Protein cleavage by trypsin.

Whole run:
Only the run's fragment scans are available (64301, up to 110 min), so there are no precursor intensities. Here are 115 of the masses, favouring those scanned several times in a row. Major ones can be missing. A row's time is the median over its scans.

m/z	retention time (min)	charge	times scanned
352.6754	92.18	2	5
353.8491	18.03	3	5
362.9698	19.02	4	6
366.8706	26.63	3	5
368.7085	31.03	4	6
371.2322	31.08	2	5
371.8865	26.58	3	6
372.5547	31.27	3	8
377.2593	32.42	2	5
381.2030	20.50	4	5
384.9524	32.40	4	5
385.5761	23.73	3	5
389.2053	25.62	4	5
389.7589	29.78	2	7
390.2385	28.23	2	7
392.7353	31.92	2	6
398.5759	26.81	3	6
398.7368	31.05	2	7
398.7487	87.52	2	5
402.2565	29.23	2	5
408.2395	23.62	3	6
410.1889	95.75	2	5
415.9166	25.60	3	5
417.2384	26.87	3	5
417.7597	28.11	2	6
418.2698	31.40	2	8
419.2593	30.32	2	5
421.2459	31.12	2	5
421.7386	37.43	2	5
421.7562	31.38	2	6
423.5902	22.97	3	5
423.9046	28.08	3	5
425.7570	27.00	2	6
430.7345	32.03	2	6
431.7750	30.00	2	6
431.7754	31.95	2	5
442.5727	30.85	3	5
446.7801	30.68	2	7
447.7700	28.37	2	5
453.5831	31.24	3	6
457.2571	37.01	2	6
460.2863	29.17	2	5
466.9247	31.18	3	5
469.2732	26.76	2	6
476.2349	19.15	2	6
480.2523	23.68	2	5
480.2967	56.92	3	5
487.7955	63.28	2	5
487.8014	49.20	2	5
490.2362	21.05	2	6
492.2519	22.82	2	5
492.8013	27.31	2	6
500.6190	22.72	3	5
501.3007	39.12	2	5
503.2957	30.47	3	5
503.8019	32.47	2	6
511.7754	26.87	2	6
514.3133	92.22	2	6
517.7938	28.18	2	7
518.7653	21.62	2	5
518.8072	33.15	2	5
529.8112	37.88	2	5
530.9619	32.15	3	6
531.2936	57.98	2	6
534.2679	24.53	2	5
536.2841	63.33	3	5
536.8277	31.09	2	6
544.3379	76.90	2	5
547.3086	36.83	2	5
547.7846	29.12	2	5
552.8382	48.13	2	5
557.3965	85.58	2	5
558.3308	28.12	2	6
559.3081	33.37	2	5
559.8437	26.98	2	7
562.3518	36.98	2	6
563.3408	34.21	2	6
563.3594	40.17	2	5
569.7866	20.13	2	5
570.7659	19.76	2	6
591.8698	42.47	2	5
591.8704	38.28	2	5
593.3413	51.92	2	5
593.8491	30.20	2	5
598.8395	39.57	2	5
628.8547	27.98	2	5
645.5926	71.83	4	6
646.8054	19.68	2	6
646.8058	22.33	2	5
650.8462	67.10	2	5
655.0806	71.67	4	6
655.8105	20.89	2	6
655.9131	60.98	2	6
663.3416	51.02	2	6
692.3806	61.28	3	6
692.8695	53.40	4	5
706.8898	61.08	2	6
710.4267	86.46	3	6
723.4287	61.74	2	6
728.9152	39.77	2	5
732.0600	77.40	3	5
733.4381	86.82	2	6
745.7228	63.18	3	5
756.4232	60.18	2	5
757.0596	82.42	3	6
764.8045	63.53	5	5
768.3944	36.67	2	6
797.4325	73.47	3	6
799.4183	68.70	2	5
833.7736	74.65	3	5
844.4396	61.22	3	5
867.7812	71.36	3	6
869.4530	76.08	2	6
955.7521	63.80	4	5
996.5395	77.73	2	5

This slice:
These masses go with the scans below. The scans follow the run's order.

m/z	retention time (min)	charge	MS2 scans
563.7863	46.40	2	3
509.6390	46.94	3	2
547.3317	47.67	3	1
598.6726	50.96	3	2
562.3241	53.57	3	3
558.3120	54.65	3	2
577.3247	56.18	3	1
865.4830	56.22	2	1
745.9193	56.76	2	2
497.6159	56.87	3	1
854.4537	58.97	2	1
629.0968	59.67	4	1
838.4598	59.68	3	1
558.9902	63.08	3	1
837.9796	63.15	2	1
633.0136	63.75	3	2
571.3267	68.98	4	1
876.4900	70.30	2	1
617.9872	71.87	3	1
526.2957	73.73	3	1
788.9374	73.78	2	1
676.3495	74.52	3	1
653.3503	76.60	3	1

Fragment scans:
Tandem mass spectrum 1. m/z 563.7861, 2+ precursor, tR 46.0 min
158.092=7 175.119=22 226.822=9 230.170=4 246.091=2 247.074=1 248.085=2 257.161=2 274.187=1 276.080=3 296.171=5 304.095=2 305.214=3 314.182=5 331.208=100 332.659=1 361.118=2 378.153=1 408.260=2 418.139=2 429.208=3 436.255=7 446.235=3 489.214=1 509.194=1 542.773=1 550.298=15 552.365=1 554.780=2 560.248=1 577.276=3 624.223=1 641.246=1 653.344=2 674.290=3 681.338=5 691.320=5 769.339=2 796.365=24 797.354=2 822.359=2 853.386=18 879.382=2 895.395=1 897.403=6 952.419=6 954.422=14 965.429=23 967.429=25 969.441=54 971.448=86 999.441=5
Top candidate: [+304.2071]-MNMDGVR (prob. 0.99)
Assigned peaks:
175.12  y1 +R
274.19  y2 +V
331.21  y3 +G
446.24  y4 +D
577.28  y5 +M
691.32  y6 +N
436.26  b1 +[+304.2071]-M
550.30  b2 +N
681.34  b3 +M
796.37  b4 +D
853.39  b5 +G
158.09  y1-NH3
257.16  y2-NH3
314.18  y3-NH3
429.21  y4-NH3
560.25  y5-NH3
674.29  y6-NH3
408.26  a1
653.34  a3
554.78  p-H2O++
246.09  internal NM
247.07  internal MD
304.10  internal MDG
361.12  internal NMD
418.14  internal NMDG
305.21  whole tag

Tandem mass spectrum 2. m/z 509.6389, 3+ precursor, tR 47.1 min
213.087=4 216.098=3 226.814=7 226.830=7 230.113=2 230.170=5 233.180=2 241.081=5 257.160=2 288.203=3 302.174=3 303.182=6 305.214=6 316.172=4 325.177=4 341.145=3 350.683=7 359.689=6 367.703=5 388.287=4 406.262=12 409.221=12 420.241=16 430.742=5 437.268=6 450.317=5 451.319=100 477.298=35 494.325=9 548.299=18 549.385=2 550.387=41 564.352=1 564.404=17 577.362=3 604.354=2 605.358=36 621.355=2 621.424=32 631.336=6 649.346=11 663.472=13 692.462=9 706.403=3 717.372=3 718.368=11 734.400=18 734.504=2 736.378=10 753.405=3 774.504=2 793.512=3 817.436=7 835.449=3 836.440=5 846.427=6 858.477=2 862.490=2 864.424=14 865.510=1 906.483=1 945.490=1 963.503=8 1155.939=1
Top candidate: [+304.2071]-TAQETAGLK[+304.2071] (prob. 0.99)
Assigned peaks:
451.32  y1 +K[+304.2071]
564.40  y2 +L
621.42  y3 +G
692.46  y4 +A
793.51  y5 +T
406.26  b1 +[+304.2071]-T
477.30  b2 +A
605.36  b3 +Q
734.40  b4 +E
835.45  b5 +T
906.48  b6 +A
963.50  b7 +G
717.37  b4-NH3
817.44  b5-H2O
945.49  b7-H2O
577.36  a3
706.40  a4
230.11  internal TAG
305.21  whole tag

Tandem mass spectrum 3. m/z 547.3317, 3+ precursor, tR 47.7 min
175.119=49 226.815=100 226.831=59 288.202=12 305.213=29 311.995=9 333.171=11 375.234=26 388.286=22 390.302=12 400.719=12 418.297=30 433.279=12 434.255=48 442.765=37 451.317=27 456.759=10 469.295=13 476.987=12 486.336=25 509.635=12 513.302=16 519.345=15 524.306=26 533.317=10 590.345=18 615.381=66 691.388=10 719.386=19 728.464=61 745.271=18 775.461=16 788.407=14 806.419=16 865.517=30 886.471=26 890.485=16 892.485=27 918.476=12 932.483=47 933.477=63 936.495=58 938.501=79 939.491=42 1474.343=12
Top candidate: INDK[+304.2071]HIEVIVR (prob. 0.99)
Assigned peaks:
175.12  y1 +R
486.34  y4 +VIV
615.38  y5 +E
728.46  y6 +I
865.52  y7 +H
433.28  y8+++ +K[+304.2071]
509.64  y10+++ +ND
775.46  b4
456.76  b5++ +H
513.30  b6++ +I
305.21  whole tag

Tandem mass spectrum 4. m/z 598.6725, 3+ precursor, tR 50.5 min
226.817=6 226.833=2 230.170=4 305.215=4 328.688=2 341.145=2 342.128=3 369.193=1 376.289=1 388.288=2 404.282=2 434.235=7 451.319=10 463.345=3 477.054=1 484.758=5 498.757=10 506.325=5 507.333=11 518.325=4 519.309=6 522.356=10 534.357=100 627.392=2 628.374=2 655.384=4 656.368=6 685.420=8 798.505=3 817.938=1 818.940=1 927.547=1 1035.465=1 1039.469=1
Top candidate: [+304.2071]-VN[+0.9840]HPNELYAK[+304.2071] (prob. 0.90) / [+304.2071]-VNHPN[+0.9840]ELYAK[+304.2071] (prob. 0.10)
Assigned peaks for the first candidate:
451.32  y1 +K[+304.2071]
522.36  y2 +A
685.42  y3 +Y
798.51  y4 +L
927.55  y5 +E
404.28  b1 +[+304.2071]-V
519.31  b2 +N[+0.9840]
656.37  b3 +H
328.69  b3++
434.24  b5++ +PN
498.76  b6++ +E
376.29  a1
628.37  a3
341.15  internal PNE
305.22  whole tag

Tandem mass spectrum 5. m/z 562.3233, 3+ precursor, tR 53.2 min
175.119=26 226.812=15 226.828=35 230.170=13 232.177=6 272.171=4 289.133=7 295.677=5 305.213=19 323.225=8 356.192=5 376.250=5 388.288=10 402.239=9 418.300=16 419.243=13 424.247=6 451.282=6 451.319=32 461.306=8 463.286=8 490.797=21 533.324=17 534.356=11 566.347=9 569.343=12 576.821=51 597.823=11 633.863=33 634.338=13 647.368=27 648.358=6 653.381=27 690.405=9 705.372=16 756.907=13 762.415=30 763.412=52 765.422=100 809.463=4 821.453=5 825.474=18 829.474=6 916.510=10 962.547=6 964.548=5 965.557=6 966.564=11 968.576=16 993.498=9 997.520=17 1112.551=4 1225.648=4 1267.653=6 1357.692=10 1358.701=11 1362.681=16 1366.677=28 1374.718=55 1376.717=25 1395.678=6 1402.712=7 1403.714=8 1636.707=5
Top candidate: [+304.2071]-IN[+0.9840]GDK[+304.2071]EIMR (prob. 0.99)
Assigned peaks:
175.12  y1 +R
419.24  y3 +IM
490.80  y5++ +K[+304.2071]E
576.82  y7++ +GD
1267.65  y8 +N[+0.9840]
634.34  y8++
418.30  b1 +[+304.2071]-I
533.32  b2 +N[+0.9840]
705.37  b4 +GD
569.34  b5++ +K[+304.2071]
633.86  b6++ +E
690.41  b7++ +I
289.13  y2-NH3
305.21  whole tag

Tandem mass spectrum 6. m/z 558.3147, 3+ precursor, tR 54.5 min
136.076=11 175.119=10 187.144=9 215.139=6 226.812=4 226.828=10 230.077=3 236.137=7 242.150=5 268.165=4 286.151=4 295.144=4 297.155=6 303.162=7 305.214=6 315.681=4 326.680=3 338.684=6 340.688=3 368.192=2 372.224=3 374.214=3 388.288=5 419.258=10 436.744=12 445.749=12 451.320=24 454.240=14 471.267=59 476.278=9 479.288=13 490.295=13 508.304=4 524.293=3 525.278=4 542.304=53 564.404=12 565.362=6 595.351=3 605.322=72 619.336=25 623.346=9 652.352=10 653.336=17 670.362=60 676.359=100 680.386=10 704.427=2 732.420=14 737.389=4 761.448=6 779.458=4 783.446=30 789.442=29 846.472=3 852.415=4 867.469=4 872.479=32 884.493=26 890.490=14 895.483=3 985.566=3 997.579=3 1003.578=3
Top candidate: [+304.2071]-NADALTLQAPAQR (prob. 0.99)
Assigned peaks:
175.12  y1 +R
374.21  y3 +AQ
471.27  y4 +P
236.14  y4++
542.30  y5 +A
670.36  y6 +Q
783.45  y7 +L
884.49  y8 +T
997.58  y9 +L
419.26  b1 +[+304.2071]-N
490.30  b2 +A
605.32  b3 +D
676.36  b4 +A
789.44  b5 +L
890.49  b6 +T
1003.58  b7 +L
286.15  y2-NH3
454.24  y4-NH3
525.28  y5-NH3
653.34  y6-NH3
867.47  y8-NH3
872.48  b6-H2O
985.57  b7-H2O
761.45  a5
187.14  internal LT-CO
215.14  internal LT
242.15  internal LQ
297.16  internal QAP
368.19  internal QAPA
305.21  whole tag
Probably co-isolated: [+304.2071]-GGGFGGDQELK[+304.2071] (3+), giving y1 451.32, b3 476.28, y2 564.40, b4 623.35, b6 737.39, b7 852.42

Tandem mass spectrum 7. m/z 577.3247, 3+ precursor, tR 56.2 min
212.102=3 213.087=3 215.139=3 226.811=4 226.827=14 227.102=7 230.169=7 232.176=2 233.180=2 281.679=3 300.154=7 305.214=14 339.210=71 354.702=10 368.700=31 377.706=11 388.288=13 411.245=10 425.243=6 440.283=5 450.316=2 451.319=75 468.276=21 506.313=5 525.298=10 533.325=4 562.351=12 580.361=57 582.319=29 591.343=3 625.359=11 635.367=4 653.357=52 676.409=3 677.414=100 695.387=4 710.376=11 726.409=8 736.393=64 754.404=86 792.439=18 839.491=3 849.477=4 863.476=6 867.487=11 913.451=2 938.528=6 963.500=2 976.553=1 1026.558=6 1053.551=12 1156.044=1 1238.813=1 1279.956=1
Top candidate: [+304.2071]-YGGATLADPEK[+304.2071] (prob. 0.99)
Assigned peaks:
451.32  y1 +K[+304.2071]
580.36  y2 +E
677.41  y3 +P
339.21  y3++
792.44  y4 +D
863.48  y5 +A
976.55  y6 +L
468.28  b1 +[+304.2071]-Y
525.30  b2 +G
582.32  b3 +G
653.36  b4 +A
754.40  b5 +T
867.49  b6 +L
938.53  b7 +A
1053.55  b8 +D
562.35  y2-H2O
281.68  y2-H2O++
736.39  b5-H2O
849.48  b6-H2O
440.28  a1
625.36  a4
726.41  a5
839.49  a6
213.09  internal DP
215.14  internal TL
227.10  internal PE
300.15  internal LAD
305.21  whole tag

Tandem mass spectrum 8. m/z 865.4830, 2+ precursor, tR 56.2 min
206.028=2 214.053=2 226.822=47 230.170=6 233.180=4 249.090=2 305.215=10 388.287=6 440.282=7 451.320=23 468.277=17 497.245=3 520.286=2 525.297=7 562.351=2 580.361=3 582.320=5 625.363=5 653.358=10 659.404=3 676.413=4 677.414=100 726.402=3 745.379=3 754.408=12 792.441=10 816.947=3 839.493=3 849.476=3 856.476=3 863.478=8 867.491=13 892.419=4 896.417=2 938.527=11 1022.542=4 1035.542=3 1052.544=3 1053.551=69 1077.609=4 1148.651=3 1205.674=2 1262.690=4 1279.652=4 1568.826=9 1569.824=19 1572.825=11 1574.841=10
The same neutral mass as scan 7, in a different charge state and at about the same time. Shared peaks include scan 7's b6, b7, b8, y1, y2, y3, y4 and y5.
Top candidate: [+304.2071]-YGGATLADPEK[+304.2071] (prob. 0.99)
Assigned peaks:
451.32  y1 +K[+304.2071]
580.36  y2 +E
677.41  y3 +P
792.44  y4 +D
863.48  y5 +A
1077.61  y7 +TL
1148.65  y8 +A
1205.67  y9 +G
1262.69  y10 +G
468.28  b1 +[+304.2071]-Y
525.30  b2 +G
582.32  b3 +G
653.36  b4 +A
754.41  b5 +T
867.49  b6 +L
938.53  b7 +A
1053.55  b8 +D
1279.65  b10 +PE
562.35  y2-H2O
659.40  y3-H2O
849.48  b6-H2O
1035.54  b8-H2O
440.28  a1
625.36  a4
839.49  a6
856.48  p-H2O++
305.22  whole tag

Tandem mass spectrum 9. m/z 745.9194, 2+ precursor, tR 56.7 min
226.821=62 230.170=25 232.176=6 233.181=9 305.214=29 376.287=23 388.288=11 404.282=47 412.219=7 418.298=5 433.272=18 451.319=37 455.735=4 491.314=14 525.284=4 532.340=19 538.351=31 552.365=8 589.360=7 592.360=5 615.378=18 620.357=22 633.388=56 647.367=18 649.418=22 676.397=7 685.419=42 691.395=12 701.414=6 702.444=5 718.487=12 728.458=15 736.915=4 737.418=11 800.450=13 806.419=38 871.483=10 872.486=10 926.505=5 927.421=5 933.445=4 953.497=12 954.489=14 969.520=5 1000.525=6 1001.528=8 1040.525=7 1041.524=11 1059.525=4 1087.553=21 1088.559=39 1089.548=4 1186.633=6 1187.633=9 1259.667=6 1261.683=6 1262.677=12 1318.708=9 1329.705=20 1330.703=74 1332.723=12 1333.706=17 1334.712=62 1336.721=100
Top candidate: [+304.2071]-VSEADFSK[+304.2071] (prob. 0.99)
Assigned peaks:
451.32  y1 +K[+304.2071]
538.35  y2 +S
685.42  y3 +F
800.45  y4 +D
871.48  y5 +A
1000.53  y6 +E
1087.55  y7 +S
404.28  b1 +[+304.2071]-V
491.31  b2 +S
620.36  b3 +E
691.40  b4 +A
806.42  b5 +D
953.50  b6 +F
1040.53  b7 +S
376.29  a1
592.36  a3
736.92  p-H2O++
305.21  whole tag
872.49  y5 M+1

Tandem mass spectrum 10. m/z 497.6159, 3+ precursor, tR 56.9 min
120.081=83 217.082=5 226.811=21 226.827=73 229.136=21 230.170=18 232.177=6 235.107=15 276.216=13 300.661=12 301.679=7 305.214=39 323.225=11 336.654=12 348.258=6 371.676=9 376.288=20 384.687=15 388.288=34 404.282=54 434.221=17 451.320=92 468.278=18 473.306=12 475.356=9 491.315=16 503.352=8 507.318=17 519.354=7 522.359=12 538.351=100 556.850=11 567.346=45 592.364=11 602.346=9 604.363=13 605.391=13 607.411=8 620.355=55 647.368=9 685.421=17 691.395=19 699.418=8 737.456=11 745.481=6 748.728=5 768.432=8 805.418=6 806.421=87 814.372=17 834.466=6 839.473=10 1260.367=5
The same neutral mass as scan 9, in a different charge state and at about the same time. Shared peaks include that scan's b1, b2, b3, b4, b5, y1, y2 and y3.
Top candidate: [+304.2071]-VSEADFSK[+304.2071] (prob. 0.99)
Assigned peaks:
451.32  y1 +K[+304.2071]
538.35  y2 +S
685.42  y3 +F
404.28  b1 +[+304.2071]-V
491.32  b2 +S
620.36  b3 +E
691.40  b4 +A
806.42  b5 +D
473.31  b2-H2O
602.35  b3-H2O
376.29  a1
592.36  a3
217.08  internal SE
235.11  internal FS
120.08  immonium F
305.21  whole tag

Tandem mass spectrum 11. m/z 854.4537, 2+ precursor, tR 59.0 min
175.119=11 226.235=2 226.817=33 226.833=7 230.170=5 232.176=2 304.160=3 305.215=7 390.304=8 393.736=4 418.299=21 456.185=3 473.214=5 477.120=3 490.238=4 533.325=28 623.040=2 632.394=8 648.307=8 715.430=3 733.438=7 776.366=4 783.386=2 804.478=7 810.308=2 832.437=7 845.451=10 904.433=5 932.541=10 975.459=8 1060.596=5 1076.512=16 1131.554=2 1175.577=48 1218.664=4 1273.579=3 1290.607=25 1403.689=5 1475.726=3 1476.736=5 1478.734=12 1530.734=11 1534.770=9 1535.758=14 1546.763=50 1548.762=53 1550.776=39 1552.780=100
Top candidate: [+304.2071]-IDVTAQQGTWER (prob. 0.99)
Assigned peaks:
175.12  y1 +R
304.16  y2 +E
490.24  y3 +W
648.31  y5 +GT
776.37  y6 +Q
904.43  y7 +Q
975.46  y8 +A
1076.51  y9 +T
1175.58  y10 +V
1290.61  y11 +D
418.30  b1 +[+304.2071]-I
533.33  b2 +D
632.39  b3 +V
733.44  b4 +T
804.48  b5 +A
932.54  b6 +Q
1060.60  b7 +Q
1218.66  b9 +GT
473.21  y3-NH3
1273.58  y11-NH3
715.43  b4-H2O
390.30  a1
845.45  p-H2O++
305.22  whole tag

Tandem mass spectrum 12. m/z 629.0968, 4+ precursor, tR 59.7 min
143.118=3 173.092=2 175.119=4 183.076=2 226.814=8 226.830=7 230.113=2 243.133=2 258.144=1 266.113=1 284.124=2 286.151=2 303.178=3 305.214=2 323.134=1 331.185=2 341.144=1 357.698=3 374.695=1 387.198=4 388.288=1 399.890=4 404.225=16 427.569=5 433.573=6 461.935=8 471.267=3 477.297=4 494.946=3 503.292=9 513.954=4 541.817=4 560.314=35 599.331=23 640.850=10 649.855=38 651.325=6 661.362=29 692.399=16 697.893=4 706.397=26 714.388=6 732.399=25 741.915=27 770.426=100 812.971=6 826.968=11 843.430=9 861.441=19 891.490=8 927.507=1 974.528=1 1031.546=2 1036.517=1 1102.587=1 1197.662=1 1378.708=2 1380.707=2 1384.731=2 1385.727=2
Top candidate: [+304.2071]-IIREHEDTLAGIEATGVTQR (prob. 0.99)
Assigned peaks:
175.12  y1 +R
303.18  y2 +Q
404.23  y3 +T
503.29  y4 +V
560.31  y5 +G
661.36  y6 +T
331.19  y6++
732.40  y7 +A
861.44  y8 +E
974.53  y9 +I
1031.55  y10 +G
1102.59  y11 +A
477.30  b5++
541.82  b6++ +E
1197.66  b7 +D
599.33  b7++
399.89  b7+++
649.86  b8++ +T
433.57  b8+++
706.40  b9++ +L
471.27  b9+++
741.92  b10++ +A
494.95  b10+++
770.43  b11++ +G
513.95  b11+++
826.97  b12++ +I
891.49  b13++ +E
286.15  y2-NH3
387.20  y3-NH3
714.39  y7-H2O
357.70  y7-H2O++
843.43  y8-H2O
640.85  b8-H2O++
173.09  internal AT
230.11  internal TQ
243.13  internal IE
258.14  internal TGV
305.21  whole tag

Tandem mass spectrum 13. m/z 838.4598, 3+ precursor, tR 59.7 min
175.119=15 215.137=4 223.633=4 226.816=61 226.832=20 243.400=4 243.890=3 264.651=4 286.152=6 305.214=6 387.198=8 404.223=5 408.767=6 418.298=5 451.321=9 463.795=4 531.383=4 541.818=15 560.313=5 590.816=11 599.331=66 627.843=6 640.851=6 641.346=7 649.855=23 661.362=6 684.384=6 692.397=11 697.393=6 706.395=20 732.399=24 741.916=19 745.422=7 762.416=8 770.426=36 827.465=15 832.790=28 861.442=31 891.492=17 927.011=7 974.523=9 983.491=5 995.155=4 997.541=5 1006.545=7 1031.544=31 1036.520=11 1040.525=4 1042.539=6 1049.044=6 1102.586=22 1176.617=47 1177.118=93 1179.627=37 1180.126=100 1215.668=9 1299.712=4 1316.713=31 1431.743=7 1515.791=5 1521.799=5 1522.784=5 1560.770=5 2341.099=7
The same neutral mass as scan 12, in a different charge state and at about the same time. The peaks in common include that scan's y3, y5, y6, y7, y8, y9, y10 and y11.
Top candidate: [+304.2071]-IIREHEDTLAGIEATGVTQR (prob. 0.99)
Assigned peaks:
175.12  y1 +R
404.22  y3 +TQ
560.31  y5 +GV
661.36  y6 +T
732.40  y7 +A
861.44  y8 +E
974.52  y9 +I
1031.54  y10 +G
1102.59  y11 +A
1215.67  y12 +L
1316.71  y13 +T
1431.74  y14 +D
418.30  b1 +[+304.2071]-I
531.38  b2 +I
408.77  b4++ +RE
541.82  b6++ +HE
599.33  b7++ +D
649.86  b8++ +T
706.40  b9++ +L
741.92  b10++ +A
770.43  b11++ +G
891.49  b13++ +IE
927.01  b14++ +A
286.15  y2-NH3
387.20  y3-NH3
983.49  y18-NH3++
590.82  b7-NH3++
640.85  b8-H2O++
641.35  b8-NH3++
697.39  b9-H2O++
832.79  p-NH3+++
215.14  internal TL
305.21  whole tag

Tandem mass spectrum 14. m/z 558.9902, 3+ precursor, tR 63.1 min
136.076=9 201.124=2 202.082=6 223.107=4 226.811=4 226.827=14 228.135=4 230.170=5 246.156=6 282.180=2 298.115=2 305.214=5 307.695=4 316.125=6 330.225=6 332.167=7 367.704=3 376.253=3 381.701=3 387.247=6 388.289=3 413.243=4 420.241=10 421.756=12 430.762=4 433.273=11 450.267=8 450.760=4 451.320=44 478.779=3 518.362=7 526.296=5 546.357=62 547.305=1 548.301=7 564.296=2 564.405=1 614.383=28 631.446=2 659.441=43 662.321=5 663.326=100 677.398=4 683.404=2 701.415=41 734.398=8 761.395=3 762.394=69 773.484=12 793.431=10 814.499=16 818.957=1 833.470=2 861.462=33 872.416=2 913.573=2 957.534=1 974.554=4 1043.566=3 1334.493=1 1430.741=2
Top candidate: [+304.2071]-DQDVVLSYK[+304.2071] (prob. 0.99)
Assigned peaks:
451.32  y1 +K[+304.2071]
614.38  y2 +Y
307.70  y2++
701.42  y3 +S
814.50  y4 +L
913.57  y5 +V
420.24  b1 +[+304.2071]-D
548.30  b2 +Q
663.33  b3 +D
762.39  b4 +V
861.46  b5 +V
974.55  b6 +L
683.40  y3-H2O
1043.57  b7-H2O
734.40  a4
833.47  a5
201.12  internal LS
136.08  immonium Y
305.21  whole tag

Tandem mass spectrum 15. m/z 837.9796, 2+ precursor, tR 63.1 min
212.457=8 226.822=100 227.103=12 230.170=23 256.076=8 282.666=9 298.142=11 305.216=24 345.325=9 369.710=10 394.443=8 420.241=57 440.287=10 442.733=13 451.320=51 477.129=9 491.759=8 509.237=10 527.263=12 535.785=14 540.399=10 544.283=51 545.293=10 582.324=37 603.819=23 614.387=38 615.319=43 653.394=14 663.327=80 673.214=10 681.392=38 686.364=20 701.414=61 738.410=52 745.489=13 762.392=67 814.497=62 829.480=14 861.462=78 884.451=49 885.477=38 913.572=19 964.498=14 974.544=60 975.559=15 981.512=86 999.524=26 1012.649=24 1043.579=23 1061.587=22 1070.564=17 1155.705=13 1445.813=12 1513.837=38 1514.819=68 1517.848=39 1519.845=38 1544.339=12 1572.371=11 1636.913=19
Same neutral mass as scan 14, at another charge and at about the same time. Recurring here: that scan's b4, b5, b6, y1, y2, y3, y4 and y5.
Top candidate: [+304.2071]-DQDVVLSYK[+304.2071] (prob. 0.99)
Assigned peaks:
451.32  y1 +K[+304.2071]
614.39  y2 +Y
701.41  y3 +S
814.50  y4 +L
913.57  y5 +V
1012.65  y6 +V
420.24  b1 +[+304.2071]-D
663.33  b3 +QD
762.39  b4 +V
861.46  b5 +V
974.54  b6 +L
1061.59  b7 +S
1043.58  b7-H2O
829.48  p-NH3++
305.22  whole tag

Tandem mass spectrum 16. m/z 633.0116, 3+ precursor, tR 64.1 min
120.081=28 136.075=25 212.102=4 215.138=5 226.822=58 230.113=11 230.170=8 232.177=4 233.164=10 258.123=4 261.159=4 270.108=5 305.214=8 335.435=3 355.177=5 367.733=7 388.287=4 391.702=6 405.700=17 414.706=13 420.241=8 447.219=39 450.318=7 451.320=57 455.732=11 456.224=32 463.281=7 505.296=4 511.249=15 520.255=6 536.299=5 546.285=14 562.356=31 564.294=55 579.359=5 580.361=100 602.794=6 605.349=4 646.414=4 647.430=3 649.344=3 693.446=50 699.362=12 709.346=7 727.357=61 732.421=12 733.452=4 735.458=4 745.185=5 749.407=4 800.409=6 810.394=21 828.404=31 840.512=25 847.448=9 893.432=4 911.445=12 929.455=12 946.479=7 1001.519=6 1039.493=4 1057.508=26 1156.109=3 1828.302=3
Top candidate: [+304.2071]-DGSYTTQFIEK[+304.2071] (prob. 0.99)
Assigned peaks:
451.32  y1 +K[+304.2071]
580.36  y2 +E
693.45  y3 +I
840.51  y4 +F
420.24  b1 +[+304.2071]-D
564.29  b3 +GS
727.36  b4 +Y
828.40  b5 +T
929.46  b6 +T
1057.51  b7 +Q
562.36  y2-H2O
546.29  b3-H2O
709.35  b4-H2O
810.39  b5-H2O
911.45  b6-H2O
1039.49  b7-H2O
536.30  a3
699.36  a4
800.41  a5
212.10  internal TQ-H2O
230.11  internal TQ
233.16  internal FI-CO
261.16  internal FI
120.08  immonium F
136.08  immonium Y
305.21  whole tag

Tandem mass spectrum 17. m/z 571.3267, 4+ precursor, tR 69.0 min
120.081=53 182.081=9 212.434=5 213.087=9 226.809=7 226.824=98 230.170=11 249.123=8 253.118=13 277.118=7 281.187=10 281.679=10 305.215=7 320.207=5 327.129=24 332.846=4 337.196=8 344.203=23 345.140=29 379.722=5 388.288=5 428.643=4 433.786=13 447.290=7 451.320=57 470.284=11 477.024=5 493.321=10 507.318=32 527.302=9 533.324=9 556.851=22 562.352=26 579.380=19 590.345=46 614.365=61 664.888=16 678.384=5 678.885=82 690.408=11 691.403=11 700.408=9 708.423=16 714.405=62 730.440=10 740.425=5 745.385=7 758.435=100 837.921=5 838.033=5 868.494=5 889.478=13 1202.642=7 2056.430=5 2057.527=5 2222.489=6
Top candidate: [+304.2071]-EK[+304.2071]FVDEAFEQK[+304.2071] (prob. 0.99)
Assigned peaks:
451.32  y1 +K[+304.2071]
579.38  y2 +Q
708.42  y3 +E
433.79  b2++ +[+304.2071]-EK[+304.2071]
507.32  b3++ +F
556.85  b4++ +V
614.37  b5++ +D
678.89  b6++ +E
714.41  b7++ +A
562.35  y2-NH3
281.68  y2-NH3++
690.41  y3-H2O
249.12  internal FE-CO
277.12  internal FE
120.08  immonium F
305.22  whole tag

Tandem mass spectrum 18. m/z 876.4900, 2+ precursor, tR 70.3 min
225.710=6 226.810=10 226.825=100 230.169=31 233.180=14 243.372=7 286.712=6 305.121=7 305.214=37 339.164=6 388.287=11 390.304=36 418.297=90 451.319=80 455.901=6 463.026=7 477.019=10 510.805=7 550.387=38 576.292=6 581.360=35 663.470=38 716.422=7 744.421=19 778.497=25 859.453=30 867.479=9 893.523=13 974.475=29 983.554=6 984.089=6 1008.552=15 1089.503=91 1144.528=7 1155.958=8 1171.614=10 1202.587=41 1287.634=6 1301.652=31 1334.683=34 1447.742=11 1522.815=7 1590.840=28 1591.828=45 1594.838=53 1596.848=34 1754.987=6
Top candidate: [+304.2071]-IYYDDDIVK[+304.2071] (prob. 0.99)
Assigned peaks:
451.32  y1 +K[+304.2071]
550.39  y2 +V
663.47  y3 +I
778.50  y4 +D
893.52  y5 +D
1008.55  y6 +D
1171.61  y7 +Y
1334.68  y8 +Y
418.30  b1 +[+304.2071]-I
581.36  b2 +Y
744.42  b3 +Y
859.45  b4 +D
974.48  b5 +D
1089.50  b6 +D
1202.59  b7 +I
1301.65  b8 +V
390.30  a1
716.42  a3
867.48  p-H2O++
305.21  whole tag

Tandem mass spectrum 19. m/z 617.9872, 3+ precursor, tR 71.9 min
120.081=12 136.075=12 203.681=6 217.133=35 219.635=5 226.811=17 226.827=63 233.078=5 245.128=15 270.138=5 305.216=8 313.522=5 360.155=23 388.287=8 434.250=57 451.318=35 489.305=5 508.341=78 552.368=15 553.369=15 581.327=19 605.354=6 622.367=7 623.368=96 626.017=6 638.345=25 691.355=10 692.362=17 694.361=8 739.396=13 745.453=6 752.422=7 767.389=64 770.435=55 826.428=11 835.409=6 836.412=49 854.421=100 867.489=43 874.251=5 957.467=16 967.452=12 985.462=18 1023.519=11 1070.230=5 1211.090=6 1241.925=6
Top candidate: [+304.2071]-EFGESMPFDGK[+304.2071] (prob. 0.99)
Assigned peaks:
451.32  y1 +K[+304.2071]
508.34  y2 +G
623.37  y3 +D
770.44  y4 +F
867.49  y5 +P
581.33  b2 +[+304.2071]-EF
638.35  b3 +G
767.39  b4 +E
854.42  b5 +S
985.46  b6 +M
605.35  y3-H2O
752.42  y4-H2O
836.41  b5-H2O
967.45  b6-H2O
739.40  a4
826.43  a5
957.47  a6
217.13  internal PF-CO
245.13  internal PF
360.16  internal PFD
120.08  immonium F
305.22  whole tag

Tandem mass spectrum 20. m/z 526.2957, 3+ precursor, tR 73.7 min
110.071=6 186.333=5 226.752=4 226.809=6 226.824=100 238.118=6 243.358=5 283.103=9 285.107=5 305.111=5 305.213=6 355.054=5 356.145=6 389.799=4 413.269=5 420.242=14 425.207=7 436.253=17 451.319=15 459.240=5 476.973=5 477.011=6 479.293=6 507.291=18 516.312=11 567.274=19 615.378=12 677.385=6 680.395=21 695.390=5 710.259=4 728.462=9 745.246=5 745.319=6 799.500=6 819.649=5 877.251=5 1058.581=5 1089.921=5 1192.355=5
Top candidate: [+304.2071]-DM[+15.9949]PNALVEVLR (prob. 0.99)
Assigned peaks:
516.31  y4
615.38  y5 +V
728.46  y6 +L
799.50  y7 +A
420.24  b1 +[+304.2071]-D
567.27  b2 +M[+15.9949]
305.21  whole tag

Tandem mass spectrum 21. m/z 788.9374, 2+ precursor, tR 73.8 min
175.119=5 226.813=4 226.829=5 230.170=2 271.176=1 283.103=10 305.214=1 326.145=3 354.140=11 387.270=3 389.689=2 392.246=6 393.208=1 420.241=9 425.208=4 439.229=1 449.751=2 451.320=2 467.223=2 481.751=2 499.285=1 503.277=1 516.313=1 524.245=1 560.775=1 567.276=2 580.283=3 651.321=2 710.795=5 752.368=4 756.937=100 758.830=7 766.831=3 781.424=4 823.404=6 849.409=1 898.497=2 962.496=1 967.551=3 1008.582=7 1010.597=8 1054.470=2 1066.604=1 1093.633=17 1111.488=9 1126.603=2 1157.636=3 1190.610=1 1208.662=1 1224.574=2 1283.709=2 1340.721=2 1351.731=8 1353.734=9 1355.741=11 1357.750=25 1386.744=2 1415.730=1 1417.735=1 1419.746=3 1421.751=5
Same neutral mass as scan 20, in a different charge state and at about the same time. Shared peaks include scan 20's b1, b2 and y4.
Top candidate: [+304.2071]-DM[+15.9949]PNALVEVLR (prob. 0.90)
Assigned peaks:
175.12  y1 +R
387.27  y3 +VL
516.31  y4 +E
1010.60  y9
1157.64  y10 +M[+15.9949]
420.24  b1 +[+304.2071]-D
567.28  b2 +M[+15.9949]
849.41  b5 +PNA
962.50  b6 +L
1190.61  b8 +VE
271.18  y2-NH3
499.29  y4-NH3
1093.63  y10-CH4SO
503.28  b2-CH4SO
898.50  b6-CH4SO
1126.60  b8-CH4SO
392.25  a1
756.94  p-CH4SO++
305.21  whole tag

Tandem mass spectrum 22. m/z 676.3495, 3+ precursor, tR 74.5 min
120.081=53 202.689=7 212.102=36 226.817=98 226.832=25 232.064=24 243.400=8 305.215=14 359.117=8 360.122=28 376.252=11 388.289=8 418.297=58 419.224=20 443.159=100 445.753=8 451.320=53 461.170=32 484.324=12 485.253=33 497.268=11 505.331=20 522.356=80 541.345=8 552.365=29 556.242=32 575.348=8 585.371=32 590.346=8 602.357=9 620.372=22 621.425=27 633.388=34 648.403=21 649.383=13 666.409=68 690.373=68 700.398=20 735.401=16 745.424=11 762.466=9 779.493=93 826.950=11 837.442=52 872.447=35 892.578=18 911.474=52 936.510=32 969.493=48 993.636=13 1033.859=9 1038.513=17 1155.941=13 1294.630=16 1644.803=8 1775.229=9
Top candidate: [+304.2071]-LSQYDFPGDDTPIVR (prob. 0.99)
Assigned peaks:
484.32  y4
585.37  y5 +T
700.40  y6 +D
872.45  y8 +GD
969.49  y9 +P
485.25  y9++
418.30  b1 +[+304.2071]-L
505.33  b2 +S
633.39  b3 +Q
911.47  b5 +YD
120.08  immonium F
305.22  whole tag

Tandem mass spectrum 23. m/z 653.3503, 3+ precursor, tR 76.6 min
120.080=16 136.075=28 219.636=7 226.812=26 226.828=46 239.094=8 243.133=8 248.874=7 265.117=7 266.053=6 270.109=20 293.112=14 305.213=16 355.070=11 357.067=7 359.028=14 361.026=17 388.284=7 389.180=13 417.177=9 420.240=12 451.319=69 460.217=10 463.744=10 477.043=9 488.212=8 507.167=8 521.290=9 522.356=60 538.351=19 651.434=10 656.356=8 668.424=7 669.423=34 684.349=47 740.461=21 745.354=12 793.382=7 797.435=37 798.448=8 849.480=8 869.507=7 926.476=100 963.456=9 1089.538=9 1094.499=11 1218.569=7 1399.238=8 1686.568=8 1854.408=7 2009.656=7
Top candidate: [+304.2071]-DTYLEYEAFAK[+304.2071] (prob. 0.99)
Assigned peaks:
451.32  y1 +K[+304.2071]
522.36  y2 +A
669.42  y3 +F
740.46  y4 +A
869.51  y5 +E
420.24  b1 +[+304.2071]-D
521.29  b2 +T
684.35  b3 +Y
797.44  b4 +L
926.48  b5 +E
1089.54  b6 +Y
656.36  a3
243.13  internal LE
265.12  internal TY
293.11  internal EY
120.08  immonium F
136.08  immonium Y
305.21  whole tag

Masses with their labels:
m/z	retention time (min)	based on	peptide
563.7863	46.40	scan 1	[+304.2071]-MNMDGVR
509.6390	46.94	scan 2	[+304.2071]-TAQETAGLK[+304.2071]
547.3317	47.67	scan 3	INDK[+304.2071]HIEVIVR
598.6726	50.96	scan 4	[+304.2071]-VN[+0.9840]HPNELYAK[+304.2071] (site uncertain)
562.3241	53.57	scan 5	[+304.2071]-IN[+0.9840]GDK[+304.2071]EIMR
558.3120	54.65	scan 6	[+304.2071]-NADALTLQAPAQR
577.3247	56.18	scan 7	[+304.2071]-YGGATLADPEK[+304.2071]
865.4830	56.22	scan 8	[+304.2071]-YGGATLADPEK[+304.2071]
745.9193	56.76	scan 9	[+304.2071]-VSEADFSK[+304.2071]
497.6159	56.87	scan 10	[+304.2071]-VSEADFSK[+304.2071]
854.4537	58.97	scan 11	[+304.2071]-IDVTAQQGTWER
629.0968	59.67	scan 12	[+304.2071]-IIREHEDTLAGIEATGVTQR
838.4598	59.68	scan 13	[+304.2071]-IIREHEDTLAGIEATGVTQR
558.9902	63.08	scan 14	[+304.2071]-DQDVVLSYK[+304.2071]
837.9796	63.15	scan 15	[+304.2071]-DQDVVLSYK[+304.2071]
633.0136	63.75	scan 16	[+304.2071]-DGSYTTQFIEK[+304.2071]
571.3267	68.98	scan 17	[+304.2071]-EK[+304.2071]FVDEAFEQK[+304.2071]
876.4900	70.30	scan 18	[+304.2071]-IYYDDDIVK[+304.2071]
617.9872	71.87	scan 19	[+304.2071]-EFGESMPFDGK[+304.2071]
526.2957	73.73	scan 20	[+304.2071]-DM[+15.9949]PNALVEVLR
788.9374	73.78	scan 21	[+304.2071]-DM[+15.9949]PNALVEVLR
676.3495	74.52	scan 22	[+304.2071]-LSQYDFPGDDTPIVR
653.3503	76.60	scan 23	[+304.2071]-DTYLEYEAFAK[+304.2071]